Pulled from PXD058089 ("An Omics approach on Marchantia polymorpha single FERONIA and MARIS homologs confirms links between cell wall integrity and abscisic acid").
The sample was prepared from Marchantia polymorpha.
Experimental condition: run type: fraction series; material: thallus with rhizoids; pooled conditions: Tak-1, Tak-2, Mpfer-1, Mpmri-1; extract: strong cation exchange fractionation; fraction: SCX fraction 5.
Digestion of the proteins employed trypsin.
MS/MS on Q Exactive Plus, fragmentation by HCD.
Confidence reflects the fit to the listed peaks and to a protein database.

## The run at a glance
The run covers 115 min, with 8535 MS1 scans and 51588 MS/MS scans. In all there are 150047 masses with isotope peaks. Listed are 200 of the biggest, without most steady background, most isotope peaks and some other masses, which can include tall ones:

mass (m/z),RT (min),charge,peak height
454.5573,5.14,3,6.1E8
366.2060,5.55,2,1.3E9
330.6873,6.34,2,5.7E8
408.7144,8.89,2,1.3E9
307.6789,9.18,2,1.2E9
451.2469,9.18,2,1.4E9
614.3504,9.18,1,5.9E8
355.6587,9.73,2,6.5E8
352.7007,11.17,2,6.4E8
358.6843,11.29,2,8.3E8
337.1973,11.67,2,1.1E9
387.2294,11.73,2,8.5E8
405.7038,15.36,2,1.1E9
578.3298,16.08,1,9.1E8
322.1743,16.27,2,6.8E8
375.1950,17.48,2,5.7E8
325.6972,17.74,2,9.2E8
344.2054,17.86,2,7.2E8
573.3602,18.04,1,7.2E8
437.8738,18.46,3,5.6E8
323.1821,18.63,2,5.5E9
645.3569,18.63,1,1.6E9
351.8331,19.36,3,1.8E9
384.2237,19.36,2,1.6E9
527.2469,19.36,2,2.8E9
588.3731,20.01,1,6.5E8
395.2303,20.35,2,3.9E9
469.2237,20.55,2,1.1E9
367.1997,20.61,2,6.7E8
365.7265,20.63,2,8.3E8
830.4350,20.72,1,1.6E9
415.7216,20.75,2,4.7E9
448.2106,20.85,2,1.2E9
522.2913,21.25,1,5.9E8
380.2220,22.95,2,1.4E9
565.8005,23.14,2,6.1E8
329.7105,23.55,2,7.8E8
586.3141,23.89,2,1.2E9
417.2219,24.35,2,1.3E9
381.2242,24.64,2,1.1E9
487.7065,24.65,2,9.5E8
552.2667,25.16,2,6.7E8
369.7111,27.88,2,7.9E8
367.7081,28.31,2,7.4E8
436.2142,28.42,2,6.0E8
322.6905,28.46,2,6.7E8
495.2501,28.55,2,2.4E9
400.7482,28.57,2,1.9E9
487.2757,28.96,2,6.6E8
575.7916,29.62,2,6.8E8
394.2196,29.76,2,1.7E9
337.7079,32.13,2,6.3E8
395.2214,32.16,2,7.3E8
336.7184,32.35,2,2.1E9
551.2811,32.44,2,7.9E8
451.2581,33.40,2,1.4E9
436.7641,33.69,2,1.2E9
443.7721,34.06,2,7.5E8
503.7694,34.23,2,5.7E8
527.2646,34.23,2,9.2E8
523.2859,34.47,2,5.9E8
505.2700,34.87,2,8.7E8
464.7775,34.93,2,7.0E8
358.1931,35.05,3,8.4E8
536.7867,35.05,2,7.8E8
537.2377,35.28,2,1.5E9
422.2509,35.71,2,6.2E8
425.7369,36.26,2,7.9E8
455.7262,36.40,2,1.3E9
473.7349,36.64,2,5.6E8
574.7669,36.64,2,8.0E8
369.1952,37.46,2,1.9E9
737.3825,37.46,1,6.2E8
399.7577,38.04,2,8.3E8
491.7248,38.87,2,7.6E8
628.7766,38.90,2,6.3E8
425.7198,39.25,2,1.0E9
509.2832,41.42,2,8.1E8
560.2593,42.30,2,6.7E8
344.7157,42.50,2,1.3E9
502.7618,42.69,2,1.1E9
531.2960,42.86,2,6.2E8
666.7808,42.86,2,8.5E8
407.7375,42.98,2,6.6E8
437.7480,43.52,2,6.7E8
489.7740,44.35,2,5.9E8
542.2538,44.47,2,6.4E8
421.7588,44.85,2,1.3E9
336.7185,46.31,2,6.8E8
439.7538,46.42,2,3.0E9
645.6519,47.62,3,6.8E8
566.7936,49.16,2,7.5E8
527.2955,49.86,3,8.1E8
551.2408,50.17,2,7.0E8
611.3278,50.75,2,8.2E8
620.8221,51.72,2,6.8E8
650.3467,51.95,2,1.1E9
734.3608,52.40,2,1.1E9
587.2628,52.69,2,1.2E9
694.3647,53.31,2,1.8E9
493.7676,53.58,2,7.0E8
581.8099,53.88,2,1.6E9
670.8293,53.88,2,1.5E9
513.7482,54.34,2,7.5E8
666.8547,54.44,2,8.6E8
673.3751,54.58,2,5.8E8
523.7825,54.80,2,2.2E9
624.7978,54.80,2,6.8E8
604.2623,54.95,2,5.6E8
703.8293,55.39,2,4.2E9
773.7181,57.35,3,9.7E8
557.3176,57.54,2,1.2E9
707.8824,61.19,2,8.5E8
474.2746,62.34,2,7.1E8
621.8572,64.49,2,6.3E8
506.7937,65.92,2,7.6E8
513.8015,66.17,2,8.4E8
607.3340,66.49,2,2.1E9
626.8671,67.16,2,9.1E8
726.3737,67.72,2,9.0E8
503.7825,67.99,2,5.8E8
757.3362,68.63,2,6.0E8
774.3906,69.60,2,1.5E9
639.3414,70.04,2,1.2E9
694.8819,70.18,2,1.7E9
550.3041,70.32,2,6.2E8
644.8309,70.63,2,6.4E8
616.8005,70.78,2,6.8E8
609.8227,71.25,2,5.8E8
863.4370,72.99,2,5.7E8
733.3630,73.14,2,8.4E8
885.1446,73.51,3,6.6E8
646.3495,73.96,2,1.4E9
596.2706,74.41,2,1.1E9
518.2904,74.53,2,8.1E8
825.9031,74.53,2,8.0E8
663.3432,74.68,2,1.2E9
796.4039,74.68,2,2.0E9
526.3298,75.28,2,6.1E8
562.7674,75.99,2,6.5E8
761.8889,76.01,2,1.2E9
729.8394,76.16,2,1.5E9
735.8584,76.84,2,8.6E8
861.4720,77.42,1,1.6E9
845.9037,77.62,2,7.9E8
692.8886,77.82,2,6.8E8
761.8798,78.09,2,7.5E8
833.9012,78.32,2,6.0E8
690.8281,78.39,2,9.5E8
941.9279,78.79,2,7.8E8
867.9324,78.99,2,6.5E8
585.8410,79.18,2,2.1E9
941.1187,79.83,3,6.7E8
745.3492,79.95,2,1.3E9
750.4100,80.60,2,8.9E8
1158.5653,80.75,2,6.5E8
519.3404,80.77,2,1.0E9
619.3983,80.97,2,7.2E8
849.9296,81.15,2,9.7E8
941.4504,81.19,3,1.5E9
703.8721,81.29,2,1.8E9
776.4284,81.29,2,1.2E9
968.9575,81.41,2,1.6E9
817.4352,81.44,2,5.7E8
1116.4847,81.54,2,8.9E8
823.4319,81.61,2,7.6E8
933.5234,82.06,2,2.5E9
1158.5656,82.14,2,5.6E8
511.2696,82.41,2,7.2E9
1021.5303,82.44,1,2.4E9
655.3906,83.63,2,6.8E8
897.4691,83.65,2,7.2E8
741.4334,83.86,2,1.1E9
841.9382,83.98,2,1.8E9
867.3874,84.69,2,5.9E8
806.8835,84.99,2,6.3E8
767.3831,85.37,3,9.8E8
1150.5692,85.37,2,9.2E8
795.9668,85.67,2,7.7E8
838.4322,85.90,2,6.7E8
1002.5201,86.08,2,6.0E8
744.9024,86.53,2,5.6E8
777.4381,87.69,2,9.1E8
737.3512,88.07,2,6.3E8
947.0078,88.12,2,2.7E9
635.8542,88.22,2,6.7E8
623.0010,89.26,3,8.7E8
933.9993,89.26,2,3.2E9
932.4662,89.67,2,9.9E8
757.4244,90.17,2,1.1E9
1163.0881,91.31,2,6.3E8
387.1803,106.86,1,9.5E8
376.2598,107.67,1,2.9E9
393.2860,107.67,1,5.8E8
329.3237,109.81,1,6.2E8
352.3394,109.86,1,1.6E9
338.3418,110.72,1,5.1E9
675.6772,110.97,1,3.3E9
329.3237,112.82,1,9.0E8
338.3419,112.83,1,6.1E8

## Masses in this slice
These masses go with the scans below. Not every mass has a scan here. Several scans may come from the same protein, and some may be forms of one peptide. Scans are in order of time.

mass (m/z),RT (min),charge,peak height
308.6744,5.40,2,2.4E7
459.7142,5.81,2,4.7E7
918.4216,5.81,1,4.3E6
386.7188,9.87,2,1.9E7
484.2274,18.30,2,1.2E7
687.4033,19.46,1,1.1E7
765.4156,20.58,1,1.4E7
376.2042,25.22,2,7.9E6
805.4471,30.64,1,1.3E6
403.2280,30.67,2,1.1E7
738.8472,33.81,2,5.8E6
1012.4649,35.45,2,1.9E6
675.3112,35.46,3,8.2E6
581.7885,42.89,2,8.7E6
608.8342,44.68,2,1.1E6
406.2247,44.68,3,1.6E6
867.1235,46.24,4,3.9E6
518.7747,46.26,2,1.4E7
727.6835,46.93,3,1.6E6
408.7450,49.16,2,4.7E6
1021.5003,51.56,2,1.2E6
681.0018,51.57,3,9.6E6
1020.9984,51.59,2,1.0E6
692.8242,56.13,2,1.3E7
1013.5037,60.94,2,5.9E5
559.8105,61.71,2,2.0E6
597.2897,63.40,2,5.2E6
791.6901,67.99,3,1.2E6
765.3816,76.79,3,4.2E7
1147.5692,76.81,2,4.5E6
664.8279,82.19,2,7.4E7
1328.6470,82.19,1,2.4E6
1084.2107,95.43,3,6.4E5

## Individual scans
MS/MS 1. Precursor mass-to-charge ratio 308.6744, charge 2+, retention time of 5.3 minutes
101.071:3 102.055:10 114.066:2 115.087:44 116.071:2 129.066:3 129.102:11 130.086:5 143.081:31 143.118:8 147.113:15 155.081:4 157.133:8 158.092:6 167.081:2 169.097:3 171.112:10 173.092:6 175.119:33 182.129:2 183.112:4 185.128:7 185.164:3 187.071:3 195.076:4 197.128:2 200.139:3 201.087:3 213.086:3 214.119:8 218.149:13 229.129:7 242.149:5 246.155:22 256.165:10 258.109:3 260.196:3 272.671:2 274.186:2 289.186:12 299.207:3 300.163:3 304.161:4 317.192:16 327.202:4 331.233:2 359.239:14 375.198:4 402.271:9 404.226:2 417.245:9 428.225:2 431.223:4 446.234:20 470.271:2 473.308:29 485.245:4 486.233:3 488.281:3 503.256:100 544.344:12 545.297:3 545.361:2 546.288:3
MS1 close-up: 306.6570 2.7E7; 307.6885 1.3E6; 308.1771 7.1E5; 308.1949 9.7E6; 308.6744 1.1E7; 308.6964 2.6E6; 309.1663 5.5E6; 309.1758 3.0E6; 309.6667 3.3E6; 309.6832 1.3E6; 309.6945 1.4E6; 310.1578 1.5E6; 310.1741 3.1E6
Match: AGLNGGK
Estimated confidence: less likely, 35%
Also possible: AAANAAK [less likely, 30%]
More than one peptide fits the precursor and some of the fragments.
Protein: Uncharacterized protein (AXG93_1467s1150, A0A176WLL4), if the peptide is right
Peak identities under the best match:
101.07: a2
129.07: b2
129.10: y1-H2O
130.09: y1-NH3
147.11: y1
242.15: b3
300.16: precursor-NH3^2
375.20: y4
488.28: y5
545.30: y6
Probable second peptide in the scan: AAALAAK/2 at m/z 308.20, with b2 143.08, b3 214.12, y2 218.15, y3 289.19, b4 327.20, y4 402.27, y5 473.31, y6 544.34

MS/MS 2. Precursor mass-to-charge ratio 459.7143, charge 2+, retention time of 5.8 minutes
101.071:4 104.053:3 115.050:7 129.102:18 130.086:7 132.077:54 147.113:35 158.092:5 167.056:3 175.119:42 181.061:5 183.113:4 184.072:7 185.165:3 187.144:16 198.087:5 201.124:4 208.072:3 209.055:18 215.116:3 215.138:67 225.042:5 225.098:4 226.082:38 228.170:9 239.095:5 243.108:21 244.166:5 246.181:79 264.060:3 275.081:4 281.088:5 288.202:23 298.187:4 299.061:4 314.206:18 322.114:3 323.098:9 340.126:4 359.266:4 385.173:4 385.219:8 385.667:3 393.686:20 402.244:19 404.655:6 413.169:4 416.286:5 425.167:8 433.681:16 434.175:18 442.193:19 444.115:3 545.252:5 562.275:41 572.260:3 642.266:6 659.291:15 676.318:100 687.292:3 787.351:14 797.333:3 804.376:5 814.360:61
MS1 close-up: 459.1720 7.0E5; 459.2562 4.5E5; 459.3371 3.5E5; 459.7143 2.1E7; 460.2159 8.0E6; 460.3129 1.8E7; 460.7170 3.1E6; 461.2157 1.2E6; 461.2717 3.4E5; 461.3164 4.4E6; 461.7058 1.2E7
Match: NQNC(cam)NLR
Estimated confidence: almost certain, 99%
Also possible: none close
Protein: Glutamate dehydrogenase (AXG93_4080s1010, A0A176VW80)
Peak identities:
101.07: immonium Q
158.09: y1-NH3
175.12: y1
215.12: a2
225.10: b2-H2O
226.08: b2-NH3
243.11: b2
288.20: y2
340.13: b3-NH3
385.22: y3-NH3
402.24: y3
545.25: y4-NH3
562.28: y4
659.29: y5-NH3
676.32: y5
787.35: y6-NH3
804.38: y6

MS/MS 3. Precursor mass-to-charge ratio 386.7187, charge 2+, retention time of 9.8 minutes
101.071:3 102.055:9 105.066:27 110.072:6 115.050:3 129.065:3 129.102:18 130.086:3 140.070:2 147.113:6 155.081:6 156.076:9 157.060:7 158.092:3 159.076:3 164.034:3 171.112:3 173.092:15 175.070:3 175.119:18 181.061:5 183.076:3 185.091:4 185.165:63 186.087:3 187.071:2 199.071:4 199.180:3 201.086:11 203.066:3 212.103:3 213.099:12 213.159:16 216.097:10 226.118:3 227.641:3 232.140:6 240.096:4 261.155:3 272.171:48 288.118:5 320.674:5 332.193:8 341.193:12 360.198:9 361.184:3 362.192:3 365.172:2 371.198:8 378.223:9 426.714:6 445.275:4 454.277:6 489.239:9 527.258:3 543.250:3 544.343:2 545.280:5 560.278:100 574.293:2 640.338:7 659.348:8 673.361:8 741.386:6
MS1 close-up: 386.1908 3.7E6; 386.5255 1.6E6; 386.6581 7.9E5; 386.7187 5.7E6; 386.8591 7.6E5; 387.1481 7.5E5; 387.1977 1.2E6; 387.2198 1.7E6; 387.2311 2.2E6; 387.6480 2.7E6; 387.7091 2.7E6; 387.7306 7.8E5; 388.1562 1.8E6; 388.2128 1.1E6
Match: LVAEGQR
Estimated confidence: more likely than not, 80%
Also possible: VIANAER [less likely, 5%]
More than one peptide fits the precursor and some of the fragments.
Peak identities under the best match:
101.07: immonium Q
102.06: immonium E
158.09: y1-NH3
175.12: y1
185.17: a2
213.16: b2
360.20: y3
489.24: y4
543.25: y5-NH3
560.28: y5
659.35: y6

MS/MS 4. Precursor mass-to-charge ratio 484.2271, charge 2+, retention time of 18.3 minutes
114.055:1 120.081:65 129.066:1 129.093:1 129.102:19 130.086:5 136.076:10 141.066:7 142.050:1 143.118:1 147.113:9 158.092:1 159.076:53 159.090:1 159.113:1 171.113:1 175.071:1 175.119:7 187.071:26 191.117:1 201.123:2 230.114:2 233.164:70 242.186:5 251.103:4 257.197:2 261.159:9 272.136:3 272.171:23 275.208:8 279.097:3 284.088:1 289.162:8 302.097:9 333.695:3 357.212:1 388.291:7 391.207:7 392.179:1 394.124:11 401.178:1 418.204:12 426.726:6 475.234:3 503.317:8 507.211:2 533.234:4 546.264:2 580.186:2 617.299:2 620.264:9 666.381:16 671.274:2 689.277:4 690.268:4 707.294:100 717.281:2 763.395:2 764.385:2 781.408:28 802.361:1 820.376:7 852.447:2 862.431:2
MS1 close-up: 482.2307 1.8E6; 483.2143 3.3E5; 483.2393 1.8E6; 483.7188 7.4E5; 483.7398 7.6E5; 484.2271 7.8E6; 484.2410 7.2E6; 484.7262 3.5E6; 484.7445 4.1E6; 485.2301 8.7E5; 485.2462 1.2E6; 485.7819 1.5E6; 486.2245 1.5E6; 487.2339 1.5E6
Match: FISSDENR
Estimated confidence: almost certain, 99%
Also possible: none close
Protein: Uncharacterized protein (Mp_1g01130, A0AAF6AK76)
Peak identities:
120.08: immonium F
158.09: y1-NH3
175.07: int(SS)
175.12: y1
201.12: int(IS)
233.16: a2
261.16: b2
272.14: y2-NH3
289.16: y2
401.18: y3-NH3
418.20: y3
533.23: y4
620.26: y5
689.28: y6-H2O
690.27: y6-NH3
707.29: y6
802.36: y7-H2O
820.38: y7
Probable second peptide in the scan: DADYDLKK/2 at m/z 484.24, with y1 147.11, b2 187.07, y2 275.21, b3 302.10, y3 388.29, y4 503.32, b5 580.19, y5 666.38, y6 781.41, y7 852.45

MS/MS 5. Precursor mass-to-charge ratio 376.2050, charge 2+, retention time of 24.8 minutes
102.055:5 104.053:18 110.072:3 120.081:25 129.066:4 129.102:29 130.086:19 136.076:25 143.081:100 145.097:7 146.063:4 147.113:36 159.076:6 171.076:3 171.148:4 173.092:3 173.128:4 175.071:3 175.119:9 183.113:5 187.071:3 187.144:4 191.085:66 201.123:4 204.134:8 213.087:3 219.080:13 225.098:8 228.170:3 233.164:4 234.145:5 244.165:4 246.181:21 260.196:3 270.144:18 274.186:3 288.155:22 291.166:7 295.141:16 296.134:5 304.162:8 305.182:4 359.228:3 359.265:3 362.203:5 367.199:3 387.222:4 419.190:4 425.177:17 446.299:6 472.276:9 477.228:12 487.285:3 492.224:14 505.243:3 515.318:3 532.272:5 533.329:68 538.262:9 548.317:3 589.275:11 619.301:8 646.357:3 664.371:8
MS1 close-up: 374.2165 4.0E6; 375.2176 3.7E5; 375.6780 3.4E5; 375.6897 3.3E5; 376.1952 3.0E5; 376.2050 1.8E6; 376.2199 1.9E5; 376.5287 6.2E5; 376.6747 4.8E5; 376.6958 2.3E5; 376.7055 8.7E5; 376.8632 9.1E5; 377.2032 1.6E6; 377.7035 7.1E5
Match: SMSSIVK
Estimated confidence: almost certain, 99%
Also possible: none close
Protein: Uncharacterized protein (Mp_5g17770, A0AAF6BJG4)
Peak identities:
104.05: immonium M
129.10: y1-H2O
130.09: y1-NH3
147.11: y1
191.09: a2
219.08: b2
228.17: y2-H2O
246.18: y2
270.14: int(SSI-H2O)
288.16: int(SSI)
359.27: y3
367.20: precursor-H2O^2
387.22: int(SSIV)
446.30: y4
515.32: y5-H2O
533.33: y5
646.36: y6-H2O
664.37: y6

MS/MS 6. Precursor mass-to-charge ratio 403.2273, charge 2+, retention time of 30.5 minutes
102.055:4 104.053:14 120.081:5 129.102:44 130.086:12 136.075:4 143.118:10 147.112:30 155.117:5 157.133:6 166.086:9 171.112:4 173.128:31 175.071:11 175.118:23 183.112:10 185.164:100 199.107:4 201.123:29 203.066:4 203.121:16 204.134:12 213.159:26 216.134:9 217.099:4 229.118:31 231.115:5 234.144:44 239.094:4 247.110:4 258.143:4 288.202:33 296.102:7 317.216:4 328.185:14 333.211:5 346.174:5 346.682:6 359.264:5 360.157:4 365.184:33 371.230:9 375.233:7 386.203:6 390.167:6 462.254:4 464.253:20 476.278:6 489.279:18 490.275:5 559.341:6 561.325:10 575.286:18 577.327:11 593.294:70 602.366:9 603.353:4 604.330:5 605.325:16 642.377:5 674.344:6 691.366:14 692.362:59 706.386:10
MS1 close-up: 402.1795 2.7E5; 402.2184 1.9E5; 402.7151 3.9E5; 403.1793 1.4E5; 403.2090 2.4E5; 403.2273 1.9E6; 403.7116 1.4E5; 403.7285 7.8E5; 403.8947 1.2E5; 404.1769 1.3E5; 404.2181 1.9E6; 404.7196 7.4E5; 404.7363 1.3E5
Match: IVEVMSK
Estimated confidence: almost certain, 99%
Also possible: none close
Protein: Uncharacterized protein (Mp_1g01130, A0AAF6AK76)
Peak identities:
102.06: immonium E
104.05: immonium M
129.10: y1-H2O
130.09: y1-NH3
147.11: y1
185.16: a2
201.12: int(VE-CO)
203.12: int(VM-CO)
213.16: b2
216.13: y2-H2O
229.12: int(VE)
231.12: int(VM)
234.14: y2
328.19: int(VEV)
346.68: y6^2
360.16: int(EVM)
365.18: y3
464.25: y4
575.29: y5-H2O
593.29: y5
692.36: y6

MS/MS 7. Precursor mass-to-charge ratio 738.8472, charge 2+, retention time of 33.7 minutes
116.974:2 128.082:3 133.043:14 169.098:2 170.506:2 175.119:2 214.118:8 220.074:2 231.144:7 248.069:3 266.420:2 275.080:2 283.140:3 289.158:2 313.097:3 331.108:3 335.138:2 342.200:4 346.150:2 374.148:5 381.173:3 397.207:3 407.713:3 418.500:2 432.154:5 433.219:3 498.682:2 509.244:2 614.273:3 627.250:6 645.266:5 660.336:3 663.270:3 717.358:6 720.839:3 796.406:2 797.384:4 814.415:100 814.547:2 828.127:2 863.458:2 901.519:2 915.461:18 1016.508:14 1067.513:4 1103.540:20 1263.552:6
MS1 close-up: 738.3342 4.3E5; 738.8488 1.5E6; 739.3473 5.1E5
Match: GGVC(cam)STTPGGGLSGNR
Estimated confidence: almost certain, 99%
Also possible: none close
Protein: Uncharacterized protein (Mp_7g05260, A0AAF6BWC6)
Peak identities:
133.04: immonium C(cam)
175.12: y1
214.12: b3
220.07: int(C(cam)S-CO)
248.07: int(C(cam)S)
289.16: y2
374.15: b4
407.71: y9^2
433.22: y4
645.27: b7-H2O
660.34: y7
663.27: b7
717.36: y8
796.41: y9-H2O
797.38: y9-NH3
814.42: y9
915.46: y10
1016.51: y11
1103.54: y12
1263.55: y13

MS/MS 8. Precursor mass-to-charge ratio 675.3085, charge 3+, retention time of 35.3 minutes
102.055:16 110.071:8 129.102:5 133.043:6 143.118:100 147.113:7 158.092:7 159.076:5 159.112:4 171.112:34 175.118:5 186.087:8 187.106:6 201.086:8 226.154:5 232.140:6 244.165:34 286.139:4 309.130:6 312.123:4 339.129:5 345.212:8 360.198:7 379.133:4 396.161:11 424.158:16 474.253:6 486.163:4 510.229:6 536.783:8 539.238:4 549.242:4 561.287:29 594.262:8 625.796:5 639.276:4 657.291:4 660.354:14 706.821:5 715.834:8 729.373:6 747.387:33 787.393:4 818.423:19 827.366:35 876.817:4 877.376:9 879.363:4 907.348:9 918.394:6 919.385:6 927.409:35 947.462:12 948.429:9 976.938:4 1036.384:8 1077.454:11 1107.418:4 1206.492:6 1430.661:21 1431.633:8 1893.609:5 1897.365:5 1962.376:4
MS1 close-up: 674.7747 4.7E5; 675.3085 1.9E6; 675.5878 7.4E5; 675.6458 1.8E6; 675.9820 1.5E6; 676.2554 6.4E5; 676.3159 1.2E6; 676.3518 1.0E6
Match: AVDNGHPGEAEEASVSETPK
Estimated confidence: highly likely, 90%
Also possible: none close
Protein: Uncharacterized protein (Mp_1g01130, A0AAF6AK76)
Peak identities:
102.06: immonium E
110.07: immonium H
129.10: y1-H2O
143.12: a2
147.11: y1
159.08: int(AS)
159.11: int(SV-CO)
171.11: b2
187.11: int(SV)
201.09: int(EA)
226.15: y2-H2O
244.17: y2
286.14: b3
309.13: int(NGH)
345.21: y3
424.16: int(DNGH)
474.25: y4
561.29: y5
594.26: b6
639.28: b13^2
660.35: y6
715.83: y14^2
729.37: y7-H2O
747.39: y7
818.42: y8
877.38: b9
927.41: y18^2
947.46: y9
976.94: y19^2
1077.45: b11
1206.49: b12
1430.66: y14

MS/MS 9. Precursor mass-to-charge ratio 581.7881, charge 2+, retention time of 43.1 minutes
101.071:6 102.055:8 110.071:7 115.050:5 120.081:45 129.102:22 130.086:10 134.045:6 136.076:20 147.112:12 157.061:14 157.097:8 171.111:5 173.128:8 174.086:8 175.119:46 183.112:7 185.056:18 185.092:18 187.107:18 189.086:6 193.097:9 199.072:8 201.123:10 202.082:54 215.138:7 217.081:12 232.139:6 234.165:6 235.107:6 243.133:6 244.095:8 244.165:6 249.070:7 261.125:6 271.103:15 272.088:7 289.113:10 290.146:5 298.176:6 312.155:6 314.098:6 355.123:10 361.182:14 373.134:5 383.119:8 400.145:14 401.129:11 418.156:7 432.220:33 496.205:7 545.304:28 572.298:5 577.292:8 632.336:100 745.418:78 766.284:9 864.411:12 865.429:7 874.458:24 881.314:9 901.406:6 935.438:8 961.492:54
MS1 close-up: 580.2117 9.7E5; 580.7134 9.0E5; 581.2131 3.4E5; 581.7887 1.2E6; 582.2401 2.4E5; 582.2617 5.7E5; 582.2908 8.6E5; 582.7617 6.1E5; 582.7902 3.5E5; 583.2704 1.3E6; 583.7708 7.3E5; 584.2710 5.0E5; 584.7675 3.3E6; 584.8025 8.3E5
Match: SNSELSLAADR
Estimated confidence: almost certain, 99%
Also possible: none close
Protein: Uncharacterized protein (Mp_1g01130, A0AAF6AK76)
Peak identities:
102.06: immonium E
173.13: int(LS-CO)
174.09: a2
175.12: y1
183.11: int(LS-H2O)
185.06: b2-NH3
189.09: int(SE-CO)
199.07: int(SE-H2O)
201.12: int(LS)
202.08: b2
215.14: int(EL-CO)
217.08: int(SE)
243.13: int(EL)
271.10: b3-H2O
272.09: b3-NH3
289.11: b3
290.15: y2
361.18: y3
400.15: b4-H2O
401.13: b4-NH3
418.16: b4
432.22: y4
545.30: y5
632.34: y6
745.42: y7
874.46: y8
961.49: y9

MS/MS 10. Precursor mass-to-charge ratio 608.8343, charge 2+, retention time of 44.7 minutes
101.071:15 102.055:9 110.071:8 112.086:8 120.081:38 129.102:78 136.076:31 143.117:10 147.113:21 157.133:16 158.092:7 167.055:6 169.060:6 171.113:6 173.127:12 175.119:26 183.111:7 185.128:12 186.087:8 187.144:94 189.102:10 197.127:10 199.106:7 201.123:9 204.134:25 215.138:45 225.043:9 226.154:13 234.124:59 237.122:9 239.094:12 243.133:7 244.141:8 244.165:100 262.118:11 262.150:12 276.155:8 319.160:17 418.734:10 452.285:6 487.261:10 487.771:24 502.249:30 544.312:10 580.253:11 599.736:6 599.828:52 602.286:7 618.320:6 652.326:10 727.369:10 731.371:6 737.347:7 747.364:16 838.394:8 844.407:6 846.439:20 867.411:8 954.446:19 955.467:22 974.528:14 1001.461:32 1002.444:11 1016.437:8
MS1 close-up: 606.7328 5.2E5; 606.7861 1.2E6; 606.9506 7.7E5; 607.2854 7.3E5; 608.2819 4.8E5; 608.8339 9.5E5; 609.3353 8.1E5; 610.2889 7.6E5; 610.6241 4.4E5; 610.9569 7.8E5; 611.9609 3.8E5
Match: EIKVEC(cam)TIPK
Estimated confidence: almost certain, 99%
Also possible: none close
Protein: Glutamate dehydrogenase (AXG93_4080s1010, A0A176VW80)
Peak identities:
102.06: a1
129.10: y1-H2O
147.11: y1
215.14: a2
226.15: y2-H2O
243.13: b2
244.17: y2
452.29: b4-H2O
487.26: b8^2
487.77: y8^2
544.31: y9^2
599.83: precursor-H2O^2
618.32: y5
747.36: y6
846.44: y7
974.53: y8

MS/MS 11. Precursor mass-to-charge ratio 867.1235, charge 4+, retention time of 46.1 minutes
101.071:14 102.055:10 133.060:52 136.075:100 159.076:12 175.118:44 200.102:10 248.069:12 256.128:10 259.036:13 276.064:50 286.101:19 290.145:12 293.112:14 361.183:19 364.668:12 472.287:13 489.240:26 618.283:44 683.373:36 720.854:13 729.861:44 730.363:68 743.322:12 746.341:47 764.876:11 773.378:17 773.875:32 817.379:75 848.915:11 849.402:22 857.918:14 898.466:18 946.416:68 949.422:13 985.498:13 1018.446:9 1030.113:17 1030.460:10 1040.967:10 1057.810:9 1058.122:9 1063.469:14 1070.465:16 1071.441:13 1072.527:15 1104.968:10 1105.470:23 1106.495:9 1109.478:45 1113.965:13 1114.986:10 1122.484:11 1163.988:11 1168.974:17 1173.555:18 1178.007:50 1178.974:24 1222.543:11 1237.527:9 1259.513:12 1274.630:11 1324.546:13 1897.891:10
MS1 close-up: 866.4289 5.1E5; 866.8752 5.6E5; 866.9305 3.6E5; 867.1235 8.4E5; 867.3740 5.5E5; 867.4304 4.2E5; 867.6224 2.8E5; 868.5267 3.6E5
Match: DC(cam)TNEALAENHAARPSGTEDSQYEAQEQADR isolated at M+2
Estimated confidence: highly likely, 85%
Also possible: none close
Protein: Uncharacterized protein (Mp_1g01130, A0AAF6AK76)
Peak identities:
101.07: immonium Q
102.06: immonium E
136.08: immonium Y
159.08: int(GT)
175.12: y1
200.10: int(AQ)
248.07: a2
276.06: b2
290.15: y2
293.11: int(YE)
361.18: y3
364.67: y6-H2O^2
489.24: y4
618.28: y5
746.34: y6
817.38: y7
946.42: y8
1063.47: y29^3
1070.47: b20^2
1104.97: b21-H2O^2
1105.47: b21-NH3^2
1109.48: y9
1113.97: b21^2
1168.97: b22-H2O^2
1178.01: b22^2
1237.53: y10
1259.51: b23^2

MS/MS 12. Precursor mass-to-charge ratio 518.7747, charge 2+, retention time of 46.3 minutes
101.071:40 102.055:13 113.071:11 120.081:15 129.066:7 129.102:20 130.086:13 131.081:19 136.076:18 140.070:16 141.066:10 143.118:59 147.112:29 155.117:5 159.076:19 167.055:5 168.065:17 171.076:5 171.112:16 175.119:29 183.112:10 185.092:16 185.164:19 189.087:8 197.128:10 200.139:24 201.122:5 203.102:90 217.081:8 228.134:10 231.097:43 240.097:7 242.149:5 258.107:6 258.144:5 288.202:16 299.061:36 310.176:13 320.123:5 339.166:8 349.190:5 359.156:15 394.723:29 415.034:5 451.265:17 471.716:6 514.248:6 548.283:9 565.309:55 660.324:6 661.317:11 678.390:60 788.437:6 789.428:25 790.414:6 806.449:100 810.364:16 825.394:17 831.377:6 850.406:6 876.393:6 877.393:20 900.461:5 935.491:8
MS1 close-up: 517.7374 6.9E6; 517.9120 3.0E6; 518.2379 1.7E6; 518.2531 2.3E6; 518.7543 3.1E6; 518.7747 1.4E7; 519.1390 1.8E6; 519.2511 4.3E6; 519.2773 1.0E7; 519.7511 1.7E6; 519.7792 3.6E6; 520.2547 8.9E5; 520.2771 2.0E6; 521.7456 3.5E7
Match: TEQLNYLR
Estimated confidence: almost certain, 99%
Also possible: none close
Protein: Uncharacterized protein (Mp_5g17770, A0AAF6BJG4)
Peak identities:
101.07: immonium Q
102.06: immonium E
136.08: immonium Y
175.12: y1
200.14: int(LN-CO)
203.10: a2
228.13: int(LN)
231.10: b2
240.10: int(EQ-H2O)
242.15: int(QL)
258.11: int(EQ)
288.20: y2
359.16: b3
451.27: y3
548.28: y4-NH3
565.31: y4
678.39: y5
789.43: y6-NH3
806.45: y6
935.49: y7

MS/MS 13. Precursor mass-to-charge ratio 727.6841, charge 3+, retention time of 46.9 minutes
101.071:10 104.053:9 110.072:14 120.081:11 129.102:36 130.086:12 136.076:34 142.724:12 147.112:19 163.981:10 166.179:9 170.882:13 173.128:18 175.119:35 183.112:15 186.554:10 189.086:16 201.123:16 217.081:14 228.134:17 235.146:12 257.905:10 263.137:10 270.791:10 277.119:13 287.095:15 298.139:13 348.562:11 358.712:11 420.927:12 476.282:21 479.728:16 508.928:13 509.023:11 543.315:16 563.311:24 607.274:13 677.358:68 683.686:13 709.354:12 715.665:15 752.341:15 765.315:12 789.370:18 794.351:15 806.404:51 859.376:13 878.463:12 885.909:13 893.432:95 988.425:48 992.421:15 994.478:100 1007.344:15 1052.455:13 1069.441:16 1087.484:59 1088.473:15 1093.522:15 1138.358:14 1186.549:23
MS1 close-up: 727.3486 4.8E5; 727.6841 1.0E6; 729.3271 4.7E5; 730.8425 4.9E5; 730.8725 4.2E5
Match: GDNLDEKSEVVTSENSSTIR isolated at M+1
Estimated confidence: almost certain, 99%
Also possible: none close
Protein: Uncharacterized protein (Mp_1g01130, A0AAF6AK76)
Peak identities:
173.13: int(VT-CO)
175.12: y1
183.11: int(VT-H2O)
189.09: int(TS)
201.12: int(VT)
217.08: int(SE)
228.13: int(NL)
287.10: b3
476.28: y4
563.31: y5
677.36: y6
752.34: b14^2
789.37: y7-NH3
806.40: y7
859.38: b8
893.43: y8
988.43: b9
994.48: y9
1087.48: b10
1186.55: b11

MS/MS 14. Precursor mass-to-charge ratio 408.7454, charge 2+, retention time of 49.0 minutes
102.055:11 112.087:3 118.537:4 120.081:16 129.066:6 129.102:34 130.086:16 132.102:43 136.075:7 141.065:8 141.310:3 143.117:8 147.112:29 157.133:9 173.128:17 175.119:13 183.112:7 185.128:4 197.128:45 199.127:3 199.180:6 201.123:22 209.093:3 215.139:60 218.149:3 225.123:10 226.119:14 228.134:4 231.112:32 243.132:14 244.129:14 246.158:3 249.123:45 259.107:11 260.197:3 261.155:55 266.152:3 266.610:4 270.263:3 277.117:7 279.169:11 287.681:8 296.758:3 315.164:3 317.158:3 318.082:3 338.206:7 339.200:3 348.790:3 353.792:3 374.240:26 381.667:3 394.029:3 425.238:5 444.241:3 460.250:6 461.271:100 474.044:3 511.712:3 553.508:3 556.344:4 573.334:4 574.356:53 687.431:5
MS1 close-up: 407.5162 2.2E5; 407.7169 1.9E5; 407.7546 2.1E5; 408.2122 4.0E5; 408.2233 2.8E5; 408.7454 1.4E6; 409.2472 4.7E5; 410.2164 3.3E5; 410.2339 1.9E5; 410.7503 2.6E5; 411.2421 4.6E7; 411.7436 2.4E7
Match: ELLSLNK
Estimated confidence: almost certain, 99%
Also possible: none close
Protein: Uncharacterized protein (Mp_1g01130, A0AAF6AK76)
Peak identities:
102.06: a1
129.10: y1-H2O
130.09: y1-NH3
147.11: y1
173.13: int(LS-CO)
183.11: int(LS-H2O)
201.12: int(LS)
215.14: a2
225.12: b2-H2O
228.13: int(LN)
243.13: b2
244.13: y2-NH3
261.16: y2
279.17: y5-NH3^2
287.68: y5^2
315.16: int(SLN)
338.21: b3-H2O
374.24: y3
425.24: b4-H2O
444.24: y4-NH3
461.27: y4
574.36: y5
687.43: y6

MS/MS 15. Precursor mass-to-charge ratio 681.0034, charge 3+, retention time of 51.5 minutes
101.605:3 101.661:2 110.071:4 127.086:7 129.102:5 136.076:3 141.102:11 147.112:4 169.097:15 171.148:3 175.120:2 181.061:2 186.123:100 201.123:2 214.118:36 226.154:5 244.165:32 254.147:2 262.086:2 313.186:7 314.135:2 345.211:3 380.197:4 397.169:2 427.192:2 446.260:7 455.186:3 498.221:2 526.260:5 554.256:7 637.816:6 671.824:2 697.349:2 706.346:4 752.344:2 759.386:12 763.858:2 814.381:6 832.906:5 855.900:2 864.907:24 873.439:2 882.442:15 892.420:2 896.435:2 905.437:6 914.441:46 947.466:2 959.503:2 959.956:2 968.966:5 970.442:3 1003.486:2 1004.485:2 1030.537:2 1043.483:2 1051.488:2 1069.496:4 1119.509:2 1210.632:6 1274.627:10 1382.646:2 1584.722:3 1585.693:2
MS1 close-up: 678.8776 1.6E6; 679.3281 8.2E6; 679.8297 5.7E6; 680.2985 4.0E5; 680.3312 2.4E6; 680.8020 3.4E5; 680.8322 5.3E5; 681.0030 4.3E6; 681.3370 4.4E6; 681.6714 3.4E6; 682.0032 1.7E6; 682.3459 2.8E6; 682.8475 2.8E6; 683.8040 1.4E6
Match: NVVTTDHPM(ox)ASLPTDTTPK
Estimated confidence: almost certain, 99%
Also possible: none close
Protein: Uncharacterized protein (Mp_1g01130, A0AAF6AK76)
Peak identities:
110.07: immonium H
129.10: y1-H2O
147.11: y1
186.12: a2
201.12: int(VT)
214.12: b2
226.15: y2-H2O
244.17: y2
313.19: b3
314.14: int(PTD)
345.21: y3
380.20: y7^2
446.26: y4
455.19: int(TTDH)
637.82: y12^2
706.35: y13^2
759.39: y7
763.86: y14^2
814.38: y15^2
832.91: y16-CH4SO^2
855.90: y16-H2O^2
864.91: y16^2
882.44: y17-CH4SO^2
905.44: y17-H2O^2
914.44: y17^2
959.50: y9
1030.54: y10
1210.63: y12-CH4SO
1274.63: y12

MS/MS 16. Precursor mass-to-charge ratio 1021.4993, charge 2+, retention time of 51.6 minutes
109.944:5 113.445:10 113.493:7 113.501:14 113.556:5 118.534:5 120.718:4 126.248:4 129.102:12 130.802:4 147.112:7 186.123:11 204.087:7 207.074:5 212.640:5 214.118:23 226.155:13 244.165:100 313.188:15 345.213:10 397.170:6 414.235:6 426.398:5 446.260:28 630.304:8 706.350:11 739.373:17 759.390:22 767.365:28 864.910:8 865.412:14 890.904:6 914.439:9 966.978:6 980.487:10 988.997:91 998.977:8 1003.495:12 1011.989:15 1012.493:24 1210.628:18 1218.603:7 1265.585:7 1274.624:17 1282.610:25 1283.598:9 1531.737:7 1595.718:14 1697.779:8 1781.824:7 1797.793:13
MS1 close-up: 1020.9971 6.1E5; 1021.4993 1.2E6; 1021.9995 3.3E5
Match: NVVTTDHPM(ox)ASLPTDTTPK isolated at M+1
Estimated confidence: almost certain, 98%
Also possible: none close
Protein: Uncharacterized protein (Mp_1g01130, A0AAF6AK76)
Peak identities:
129.10: y1-H2O
147.11: y1
186.12: a2
214.12: b2
226.16: y2-H2O
244.17: y2
313.19: b3
345.21: y3
414.24: b4
446.26: y4
630.30: b6
706.35: y13^2
739.37: a7
759.39: y7
767.37: b7
864.91: y16^2
865.41: y16^2 isotope
890.90: b17-NH3^2
914.44: y17^2
989.00: precursor-CH4SO^2
1011.99: precursor-H2O^2
1012.49: precursor-NH3^2
1210.63: y12-CH4SO
1218.60: b12-CH4SO
1265.59: b12-NH3
1274.62: y12
1282.61: b12
1531.74: b15-CH4SO
1595.72: b15

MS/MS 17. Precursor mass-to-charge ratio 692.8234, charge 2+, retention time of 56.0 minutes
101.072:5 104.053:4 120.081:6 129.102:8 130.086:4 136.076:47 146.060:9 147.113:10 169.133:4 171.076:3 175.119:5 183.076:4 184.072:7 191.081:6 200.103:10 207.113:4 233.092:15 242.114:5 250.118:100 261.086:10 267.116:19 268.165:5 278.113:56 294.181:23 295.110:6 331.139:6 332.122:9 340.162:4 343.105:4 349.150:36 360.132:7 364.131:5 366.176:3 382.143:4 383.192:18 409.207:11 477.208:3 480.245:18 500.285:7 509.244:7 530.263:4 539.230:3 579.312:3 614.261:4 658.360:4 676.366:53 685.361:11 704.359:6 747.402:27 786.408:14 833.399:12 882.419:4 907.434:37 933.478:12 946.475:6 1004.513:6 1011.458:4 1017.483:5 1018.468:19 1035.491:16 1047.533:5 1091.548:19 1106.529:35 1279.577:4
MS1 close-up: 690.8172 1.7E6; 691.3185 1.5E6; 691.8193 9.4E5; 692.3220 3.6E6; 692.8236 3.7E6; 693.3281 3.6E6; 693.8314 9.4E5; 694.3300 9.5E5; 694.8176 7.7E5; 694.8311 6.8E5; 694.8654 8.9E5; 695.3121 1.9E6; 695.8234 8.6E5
Match: NYAQC(cam)APVADFK isolated at M+1
Estimated confidence: almost certain, 99%
Also possible: none close
Protein: Bifunctional inhibitor/plant lipid transfer protein/seed storage helical domain-containing protein (AXG93_4368s1910, A0A176VZL2)
Peak identities:
101.07: immonium Q
120.08: immonium F
129.10: y1-H2O
130.09: y1-NH3
136.08: immonium Y
147.11: y1
200.10: int(AQ)
250.12: a2
261.09: b2-NH3
268.17: int(APV)
278.11: b2
294.18: y2
331.14: b3-H2O
332.12: b3-NH3
349.15: b3
360.13: int(AQC(cam))
383.19: int(PVAD)
409.21: y3
477.21: b4
480.25: y4
509.24: y9-H2O^2
530.26: int(PVADF)
579.31: y5
658.36: y6-H2O
676.37: y6
747.40: y7
907.43: y8
1017.48: y9-H2O
1018.47: y9-NH3
1035.49: y9
1106.53: y10

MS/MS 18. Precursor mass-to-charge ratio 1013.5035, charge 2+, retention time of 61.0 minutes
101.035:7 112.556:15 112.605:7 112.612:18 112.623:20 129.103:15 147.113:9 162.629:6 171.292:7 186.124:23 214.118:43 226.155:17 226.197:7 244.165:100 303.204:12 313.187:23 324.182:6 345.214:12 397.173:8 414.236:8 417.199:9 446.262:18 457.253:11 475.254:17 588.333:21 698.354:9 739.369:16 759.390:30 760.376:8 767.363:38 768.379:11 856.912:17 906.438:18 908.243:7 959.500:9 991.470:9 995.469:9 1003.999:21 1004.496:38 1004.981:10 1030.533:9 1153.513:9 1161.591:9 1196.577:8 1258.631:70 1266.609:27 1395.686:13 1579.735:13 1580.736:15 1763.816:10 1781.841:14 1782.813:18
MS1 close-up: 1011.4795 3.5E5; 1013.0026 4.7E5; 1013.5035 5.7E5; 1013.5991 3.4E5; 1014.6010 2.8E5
Match: NVVTTDHPMASLPTDTTPK isolated at M+1
Estimated confidence: almost certain, 99%
Also possible: none close
Protein: Uncharacterized protein (Mp_1g01130, A0AAF6AK76)
Peak identities:
129.10: y1-H2O
147.11: y1
186.12: a2
214.12: b2
226.16: y2-H2O
244.17: y2
313.19: b3
345.21: y3
414.24: b4
417.20: int(VTTD)
446.26: y4
698.35: y13^2
739.37: a7
759.39: y7
767.36: b7
856.91: y16^2
906.44: y17^2
959.50: y9
995.47: b9
1004.00: precursor-H2O^2
1004.50: precursor-NH3^2
1030.53: y10
1153.51: b11
1161.59: y11
1258.63: y12
1266.61: b12
1395.69: y13
1579.74: b15
1580.74: b15 isotope
1763.82: b17-H2O
1781.84: b17

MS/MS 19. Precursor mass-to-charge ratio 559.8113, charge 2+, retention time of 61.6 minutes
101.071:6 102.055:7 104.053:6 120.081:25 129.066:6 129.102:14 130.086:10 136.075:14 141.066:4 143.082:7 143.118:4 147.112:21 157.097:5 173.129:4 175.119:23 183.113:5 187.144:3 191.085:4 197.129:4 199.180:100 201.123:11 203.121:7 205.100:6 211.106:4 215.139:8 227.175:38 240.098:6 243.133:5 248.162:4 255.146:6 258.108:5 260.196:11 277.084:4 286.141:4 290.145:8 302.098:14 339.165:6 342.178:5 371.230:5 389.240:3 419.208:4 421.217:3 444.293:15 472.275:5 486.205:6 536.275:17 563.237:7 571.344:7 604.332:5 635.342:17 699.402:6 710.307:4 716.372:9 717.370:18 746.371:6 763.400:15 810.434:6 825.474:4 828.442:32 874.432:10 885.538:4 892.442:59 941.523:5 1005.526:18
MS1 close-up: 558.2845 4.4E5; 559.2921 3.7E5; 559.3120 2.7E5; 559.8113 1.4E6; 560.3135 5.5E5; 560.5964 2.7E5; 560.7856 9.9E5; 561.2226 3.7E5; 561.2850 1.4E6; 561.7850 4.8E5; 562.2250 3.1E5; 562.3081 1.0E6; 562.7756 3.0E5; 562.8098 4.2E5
Match: LLEQVM(ox)ELK
Estimated confidence: almost certain, 99%
Also possible: none close
Protein: Uncharacterized protein (Mp_5g17770, A0AAF6BJG4)
Peak identities:
101.07: immonium Q
102.06: immonium E
104.05: immonium M
129.10: y1-H2O
130.09: y1-NH3
147.11: y1
199.18: a2
215.14: int(LE-CO)
227.18: b2
240.10: int(EQ-H2O)
243.13: int(LE)
258.11: int(EQ)
260.20: y2
277.08: int(M(ox)E)
371.23: y3-H2O
389.24: y3
472.28: y4-CH4SO
536.28: y4
571.34: y5-CH4SO
635.34: y5
699.40: y6-CH4SO
746.37: y6-NH3
763.40: y6
828.44: y7-CH4SO
874.43: y7-H2O
892.44: y7
941.52: y8-CH4SO
1005.53: y8

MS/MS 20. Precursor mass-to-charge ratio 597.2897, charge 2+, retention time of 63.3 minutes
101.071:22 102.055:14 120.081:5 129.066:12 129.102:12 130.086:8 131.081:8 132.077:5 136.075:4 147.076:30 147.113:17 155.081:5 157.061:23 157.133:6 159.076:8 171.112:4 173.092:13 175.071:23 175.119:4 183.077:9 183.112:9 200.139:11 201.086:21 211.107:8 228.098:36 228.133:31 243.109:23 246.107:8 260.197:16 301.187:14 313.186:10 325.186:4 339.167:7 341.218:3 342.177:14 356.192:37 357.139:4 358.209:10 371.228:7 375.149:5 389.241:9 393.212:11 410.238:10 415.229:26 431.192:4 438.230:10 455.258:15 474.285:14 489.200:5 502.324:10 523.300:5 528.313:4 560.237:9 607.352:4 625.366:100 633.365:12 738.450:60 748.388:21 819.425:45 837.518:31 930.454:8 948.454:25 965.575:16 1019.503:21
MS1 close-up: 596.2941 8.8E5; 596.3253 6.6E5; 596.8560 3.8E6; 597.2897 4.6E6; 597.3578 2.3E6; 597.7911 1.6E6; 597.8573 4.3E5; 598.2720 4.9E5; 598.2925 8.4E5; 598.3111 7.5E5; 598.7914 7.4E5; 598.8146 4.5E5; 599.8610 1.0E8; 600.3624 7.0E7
Match: SSAEADMLELK
Estimated confidence: almost certain, 99%
Also possible: none close
Protein: Uncharacterized protein (Mp_1g01130, A0AAF6AK76)
Peak identities:
102.06: immonium E
129.10: y1-H2O
130.09: y1-NH3
147.08: a2
147.11: y1
157.06: b2-H2O
175.07: b2
228.10: b3-H2O
246.11: b3
260.20: y2
357.14: b4-H2O
371.23: y3-H2O
375.15: b4
389.24: y3
431.19: int(ADML)
489.20: int(DMLE)
502.32: y4
633.37: y5
748.39: y6
819.43: y7
930.45: y8-H2O
1019.50: y9

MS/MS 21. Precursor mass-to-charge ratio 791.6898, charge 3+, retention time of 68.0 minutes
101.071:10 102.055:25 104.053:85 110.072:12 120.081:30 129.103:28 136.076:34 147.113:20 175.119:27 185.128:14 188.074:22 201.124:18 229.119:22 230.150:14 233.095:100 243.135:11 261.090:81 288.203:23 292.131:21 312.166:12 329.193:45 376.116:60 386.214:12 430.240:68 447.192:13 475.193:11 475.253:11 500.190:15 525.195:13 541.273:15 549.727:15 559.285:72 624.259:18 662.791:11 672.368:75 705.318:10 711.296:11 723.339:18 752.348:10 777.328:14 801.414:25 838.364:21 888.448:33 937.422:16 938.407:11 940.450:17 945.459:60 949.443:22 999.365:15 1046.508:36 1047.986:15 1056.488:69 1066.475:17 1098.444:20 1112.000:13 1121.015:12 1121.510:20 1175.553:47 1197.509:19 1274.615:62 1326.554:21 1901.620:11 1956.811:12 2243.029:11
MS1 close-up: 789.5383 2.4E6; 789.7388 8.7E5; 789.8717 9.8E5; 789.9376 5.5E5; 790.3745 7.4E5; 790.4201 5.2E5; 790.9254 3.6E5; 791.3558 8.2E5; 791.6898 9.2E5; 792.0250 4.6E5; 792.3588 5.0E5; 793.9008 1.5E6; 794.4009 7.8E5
Match: MEDVEEEHVVETGSELETPGR isolated at M+1
Estimated confidence: almost certain, 99%
Also possible: none close
Protein: Uncharacterized protein (Mp_1g01130, A0AAF6AK76)
Peak identities:
102.06: immonium E
104.05: immonium M
110.07: immonium H
175.12: y1
201.12: int(VE-CO)
229.12: int(VE)
233.10: a2
243.14: int(EL)
261.09: b2
312.17: y3-NH3
329.19: y3
376.12: b3
430.24: y4
447.19: a4
475.19: b4
500.19: b8^2
525.20: int(EEEH)
541.27: y5-H2O
549.73: b9^2
559.29: y5
672.37: y6
777.33: b14-H2O^2
801.41: y7
888.45: y8
940.45: y17-H2O^2
945.46: y9
949.44: y17^2
999.37: b8
1046.51: y10
1047.99: y19-NH3^2
1056.49: y19^2
1098.44: b9
1112.00: y20-H2O^2
1121.02: y20^2
1121.51: y20^2 isotope
1175.55: y11
1197.51: b10
1274.62: y12
1326.55: b11

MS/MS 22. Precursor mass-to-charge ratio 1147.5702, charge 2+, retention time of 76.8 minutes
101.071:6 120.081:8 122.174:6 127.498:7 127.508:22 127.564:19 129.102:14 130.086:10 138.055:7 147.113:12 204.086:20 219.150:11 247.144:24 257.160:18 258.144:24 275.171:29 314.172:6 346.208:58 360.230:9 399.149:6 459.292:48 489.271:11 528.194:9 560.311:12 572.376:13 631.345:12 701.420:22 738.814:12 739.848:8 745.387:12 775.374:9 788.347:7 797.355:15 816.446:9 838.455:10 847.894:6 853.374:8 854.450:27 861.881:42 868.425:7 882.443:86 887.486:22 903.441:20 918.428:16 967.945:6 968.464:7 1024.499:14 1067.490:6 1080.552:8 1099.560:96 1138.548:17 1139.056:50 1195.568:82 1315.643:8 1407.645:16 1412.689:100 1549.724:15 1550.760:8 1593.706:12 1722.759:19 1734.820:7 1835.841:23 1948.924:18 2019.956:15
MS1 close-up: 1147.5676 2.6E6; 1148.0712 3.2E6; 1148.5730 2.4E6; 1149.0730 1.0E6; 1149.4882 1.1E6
Match: FVIEAANHPTDPDADEILAQK
Estimated confidence: almost certain, 99%
Also possible: none close
Protein: Glutamate dehydrogenase (AXG93_4080s1010, A0A176VW80)
Peak identities:
101.07: immonium Q
120.08: immonium F
129.10: y1-H2O
130.09: y1-NH3
147.11: y1
219.15: a2
247.14: b2
257.16: y2-H2O
258.14: y2-NH3
275.17: y2
314.17: int(IEA)
346.21: y3
360.23: b3
399.15: int(DPDA)
459.29: y4
489.27: b4
528.19: int(PDADE)
560.31: b5
572.38: y5
631.35: b6
701.42: y6
739.85: b14^2
745.39: b7
775.37: y14^2
788.35: b15-H2O^2
797.36: b15^2
816.45: y7
853.37: b16-NH3^2
854.45: a8
861.88: b16^2
882.44: b8
887.49: y8
903.44: y17^2
918.43: b17^2
967.95: y18^2
1024.50: y19^2
1080.55: b10
1099.56: y10
1138.55: precursor-H2O^2
1139.06: precursor-NH3^2
1195.57: b11
1315.64: y12
1407.65: b13
1412.69: y13
1593.71: b15
1722.76: b16
1734.82: y16
1835.84: b17
1948.92: b18
2019.96: b19

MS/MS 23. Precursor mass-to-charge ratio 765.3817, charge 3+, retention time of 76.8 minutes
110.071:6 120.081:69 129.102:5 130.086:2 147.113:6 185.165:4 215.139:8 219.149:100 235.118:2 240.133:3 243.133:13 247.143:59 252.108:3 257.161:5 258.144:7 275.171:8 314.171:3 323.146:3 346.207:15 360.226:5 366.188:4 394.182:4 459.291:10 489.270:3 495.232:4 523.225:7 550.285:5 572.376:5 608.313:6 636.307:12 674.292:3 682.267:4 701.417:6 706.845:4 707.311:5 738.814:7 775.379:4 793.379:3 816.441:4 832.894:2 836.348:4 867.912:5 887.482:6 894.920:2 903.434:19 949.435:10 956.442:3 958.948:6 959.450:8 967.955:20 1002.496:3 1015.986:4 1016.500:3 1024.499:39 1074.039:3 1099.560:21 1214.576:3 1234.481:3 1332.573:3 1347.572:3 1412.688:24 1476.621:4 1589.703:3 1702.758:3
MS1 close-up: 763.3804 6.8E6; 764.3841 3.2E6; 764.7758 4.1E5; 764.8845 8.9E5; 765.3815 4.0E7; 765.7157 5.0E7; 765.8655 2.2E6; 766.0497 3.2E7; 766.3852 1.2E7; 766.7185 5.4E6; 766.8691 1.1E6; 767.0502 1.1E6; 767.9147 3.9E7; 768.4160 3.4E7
The same neutral mass as scan 22, at another charge and at about the same time. Recurring here: scan 22's y7, y8, y10, y13, y14^2, y17^2, y18^2 and y19^2.
Match: FVIEAANHPTDPDADEILAQK
Estimated confidence: almost certain, 99%
Also possible: none close
Protein: Glutamate dehydrogenase (AXG93_4080s1010, A0A176VW80)
Peak identities:
110.07: immonium H
120.08: immonium F
129.10: y1-H2O
130.09: y1-NH3
147.11: y1
215.14: int(IE-CO)
219.15: a2
235.12: int(HP)
243.13: int(IE)
247.14: b2
252.11: int(NH)
257.16: y2-H2O
258.14: y2-NH3
275.17: y2
314.17: int(IEA)
323.15: int(ANH)
346.21: y3
360.23: b3
394.18: int(AANH)
459.29: y4
489.27: b4
550.29: y10^2
572.38: y5
701.42: y6
706.85: y13^2
775.38: y14^2
816.44: y7
867.91: y16^2
887.48: y8
894.92: y17-NH3^2
903.43: y17^2
958.95: y18-H2O^2
959.45: y18-NH3^2
967.96: y18^2
1002.50: y9
1015.99: y19-NH3^2
1024.50: y19^2
1074.04: y20^2
1099.56: y10
1214.58: y11
1412.69: y13

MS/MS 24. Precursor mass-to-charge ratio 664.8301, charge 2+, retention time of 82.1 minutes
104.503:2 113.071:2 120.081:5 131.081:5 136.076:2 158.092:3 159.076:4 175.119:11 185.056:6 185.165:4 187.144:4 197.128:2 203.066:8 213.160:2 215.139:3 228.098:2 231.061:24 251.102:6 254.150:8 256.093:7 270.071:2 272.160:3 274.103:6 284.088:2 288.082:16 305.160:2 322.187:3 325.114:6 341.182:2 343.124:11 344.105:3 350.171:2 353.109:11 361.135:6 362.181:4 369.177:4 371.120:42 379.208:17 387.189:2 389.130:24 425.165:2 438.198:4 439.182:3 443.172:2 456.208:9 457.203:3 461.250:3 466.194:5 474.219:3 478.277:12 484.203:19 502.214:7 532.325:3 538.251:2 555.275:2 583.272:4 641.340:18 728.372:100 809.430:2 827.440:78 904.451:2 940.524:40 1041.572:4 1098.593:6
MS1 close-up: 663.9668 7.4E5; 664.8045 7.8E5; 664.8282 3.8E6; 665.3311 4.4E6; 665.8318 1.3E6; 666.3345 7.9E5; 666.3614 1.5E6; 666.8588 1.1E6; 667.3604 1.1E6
Match: DDGTLVSYVGFR
Estimated confidence: almost certain, 99%
Also possible: none close
Protein: Glutamate dehydrogenase (AXG93_4080s1010, A0A176VW80)
Peak identities:
120.08: immonium F
131.08: int(GT-CO)
136.08: immonium Y
158.09: y1-NH3
159.08: int(GT)
175.12: y1
185.17: int(LV-CO)
187.14: int(TL-CO)
197.13: int(TL-H2O)
203.07: a2
213.16: int(LV)
215.14: int(TL)
231.06: b2
251.10: int(SY)
254.15: int(GTL-H2O)
256.09: int(DGT-H2O)
270.07: b3-H2O
272.16: int(GTL)
274.10: int(DGT)
288.08: b3
305.16: y2-NH3
322.19: y2
350.17: int(VSY)
361.14: a4
362.18: y3-NH3
371.12: b4-H2O
379.21: y3
387.19: int(DGTL)
389.13: b4
461.25: y4-NH3
474.22: a5
478.28: y4
484.20: b5-H2O
502.21: b5
583.27: b6-H2O
641.34: y5
728.37: y6
809.43: y7-H2O
827.44: y7
940.52: y8
1041.57: y9
1098.59: y10

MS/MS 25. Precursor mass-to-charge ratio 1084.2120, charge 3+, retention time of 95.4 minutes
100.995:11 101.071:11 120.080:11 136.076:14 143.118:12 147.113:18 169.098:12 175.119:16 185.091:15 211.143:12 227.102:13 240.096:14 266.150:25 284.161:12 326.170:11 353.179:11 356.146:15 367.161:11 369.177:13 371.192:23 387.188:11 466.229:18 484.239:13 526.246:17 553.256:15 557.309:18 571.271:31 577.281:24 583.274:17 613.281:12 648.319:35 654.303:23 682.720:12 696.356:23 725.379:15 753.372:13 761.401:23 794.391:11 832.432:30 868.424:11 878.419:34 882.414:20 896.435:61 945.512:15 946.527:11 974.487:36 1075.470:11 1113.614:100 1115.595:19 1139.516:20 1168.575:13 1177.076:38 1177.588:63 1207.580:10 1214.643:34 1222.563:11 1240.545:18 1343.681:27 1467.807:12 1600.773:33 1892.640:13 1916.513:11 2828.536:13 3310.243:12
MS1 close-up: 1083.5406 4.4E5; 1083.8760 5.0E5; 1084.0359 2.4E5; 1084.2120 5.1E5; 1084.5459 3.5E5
Match: AEPSVSPDIPEELGQVEQETPALALATAEEK isolated at M+2
Estimated confidence: highly likely, 90%
Also possible: none close
Protein: Uncharacterized protein (Mp_1g01130, A0AAF6AK76)
Peak identities:
101.07: immonium Q
147.11: y1
169.10: int(PA)
185.09: int(PS)
211.14: int(IP)
227.10: int(EP)
266.15: int(PSV-H2O)
284.16: int(PSV)
326.17: int(PDI)
356.15: int(PEE)
367.16: b4-H2O
371.19: int(PSVS)
387.19: y3-H2O
466.23: b5-H2O
484.24: b5
526.25: int(PEELG)
553.26: b6-H2O
557.31: y11^2
571.27: b6
577.28: y5
583.27: int(PSVSPD)
648.32: y6
654.30: int(PEELGQ)
761.40: y7
832.43: y8
878.42: b9-H2O
896.44: b9
945.51: y9
1113.61: y11
1168.58: y22-NH3^2
1177.08: y22^2

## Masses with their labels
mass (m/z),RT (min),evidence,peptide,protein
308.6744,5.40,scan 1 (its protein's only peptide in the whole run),AGLNGGK (only a guess),"Uncharacterized protein (A0A176WLL4), if the peptide is right (rests on one peptide)"
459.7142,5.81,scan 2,NQNC(cam)NLR,Glutamate dehydrogenase (A0A176VW80)
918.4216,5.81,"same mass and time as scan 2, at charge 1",NQNC(cam)NLR,Glutamate dehydrogenase (A0A176VW80)
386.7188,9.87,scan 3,LVAEGQR (uncertain),-
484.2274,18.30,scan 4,FISSDENR,Uncharacterized protein (A0AAF6AK76)
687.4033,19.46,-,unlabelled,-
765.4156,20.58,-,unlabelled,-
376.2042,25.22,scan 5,SMSSIVK,Uncharacterized protein (A0AAF6BJG4)
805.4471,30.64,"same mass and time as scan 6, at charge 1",IVEVMSK,Uncharacterized protein (A0AAF6AK76)
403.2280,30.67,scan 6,IVEVMSK,Uncharacterized protein (A0AAF6AK76)
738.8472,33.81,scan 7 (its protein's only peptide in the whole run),GGVC(cam)STTPGGGLSGNR,Uncharacterized protein (A0AAF6BWC6) (rests on one peptide)
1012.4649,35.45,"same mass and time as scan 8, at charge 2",AVDNGHPGEAEEASVSETPK,Uncharacterized protein (A0AAF6AK76)
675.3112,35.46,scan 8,AVDNGHPGEAEEASVSETPK,Uncharacterized protein (A0AAF6AK76)
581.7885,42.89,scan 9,SNSELSLAADR,Uncharacterized protein (A0AAF6AK76)
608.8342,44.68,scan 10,EIKVEC(cam)TIPK,Glutamate dehydrogenase (A0A176VW80)
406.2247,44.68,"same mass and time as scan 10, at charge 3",EIKVEC(cam)TIPK,Glutamate dehydrogenase (A0A176VW80)
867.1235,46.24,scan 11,DC(cam)TNEALAENHAARPSGTEDSQYEAQEQADR isolated at M+2,Uncharacterized protein (A0AAF6AK76)
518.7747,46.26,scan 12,TEQLNYLR,Uncharacterized protein (A0AAF6BJG4)
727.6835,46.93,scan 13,GDNLDEKSEVVTSENSSTIR isolated at M+1,Uncharacterized protein (A0AAF6AK76)
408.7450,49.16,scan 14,ELLSLNK,Uncharacterized protein (A0AAF6AK76)
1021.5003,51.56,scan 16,NVVTTDHPM(ox)ASLPTDTTPK isolated at M+1,Uncharacterized protein (A0AAF6AK76)
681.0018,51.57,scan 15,NVVTTDHPM(ox)ASLPTDTTPK,Uncharacterized protein (A0AAF6AK76)
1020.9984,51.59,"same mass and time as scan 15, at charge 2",NVVTTDHPM(ox)ASLPTDTTPK,Uncharacterized protein (A0AAF6AK76)
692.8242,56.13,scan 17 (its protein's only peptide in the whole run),NYAQC(cam)APVADFK isolated at M+1,Bifunctional inhibitor/plant lipid transfer protein/seed storage helical domain-containing protein (A0A176VZL2) (rests on one peptide)
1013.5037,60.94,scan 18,NVVTTDHPMASLPTDTTPK isolated at M+1,Uncharacterized protein (A0AAF6AK76)
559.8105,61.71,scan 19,LLEQVM(ox)ELK,Uncharacterized protein (A0AAF6BJG4)
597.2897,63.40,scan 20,SSAEADMLELK,Uncharacterized protein (A0AAF6AK76)
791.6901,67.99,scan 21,MEDVEEEHVVETGSELETPGR isolated at M+1,Uncharacterized protein (A0AAF6AK76)
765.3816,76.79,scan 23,FVIEAANHPTDPDADEILAQK,Glutamate dehydrogenase (A0A176VW80)
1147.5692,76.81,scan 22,FVIEAANHPTDPDADEILAQK,Glutamate dehydrogenase (A0A176VW80)
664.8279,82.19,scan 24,DDGTLVSYVGFR,Glutamate dehydrogenase (A0A176VW80)
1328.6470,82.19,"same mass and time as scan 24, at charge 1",DDGTLVSYVGFR,Glutamate dehydrogenase (A0A176VW80)
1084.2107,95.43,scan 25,AEPSVSPDIPEELGQVEQETPALALATAEEK isolated at M+2,Uncharacterized protein (A0AAF6AK76)

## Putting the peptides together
- Scans 2, 10, 22, 23 and 24: 4 peptides of Glutamate dehydrogenase (AXG93_4080s1010, A0A176VW80). These scans cover residues 34-55, 306-326 and 383-389 of its 411 residues.
- Scans 4, 6, 8, 9, 11, 13, 14, 15, 16, 18, 20, 21 and 25: 11 peptides of Uncharacterized protein (Mp_1g01130, A0AAF6AK76). These scans cover residues 189-208, 334-364, 554-560, 569-589, 701-731, 791-798, 1038-1079, 1268-1286 and 1311-1317 of its 1532 residues.
- Scans 5, 12 and 19: 3 peptides of Uncharacterized protein (Mp_5g17770, A0AAF6BJG4). These scans cover residues 7-15, 63-70 and 94-100 of its 204 residues.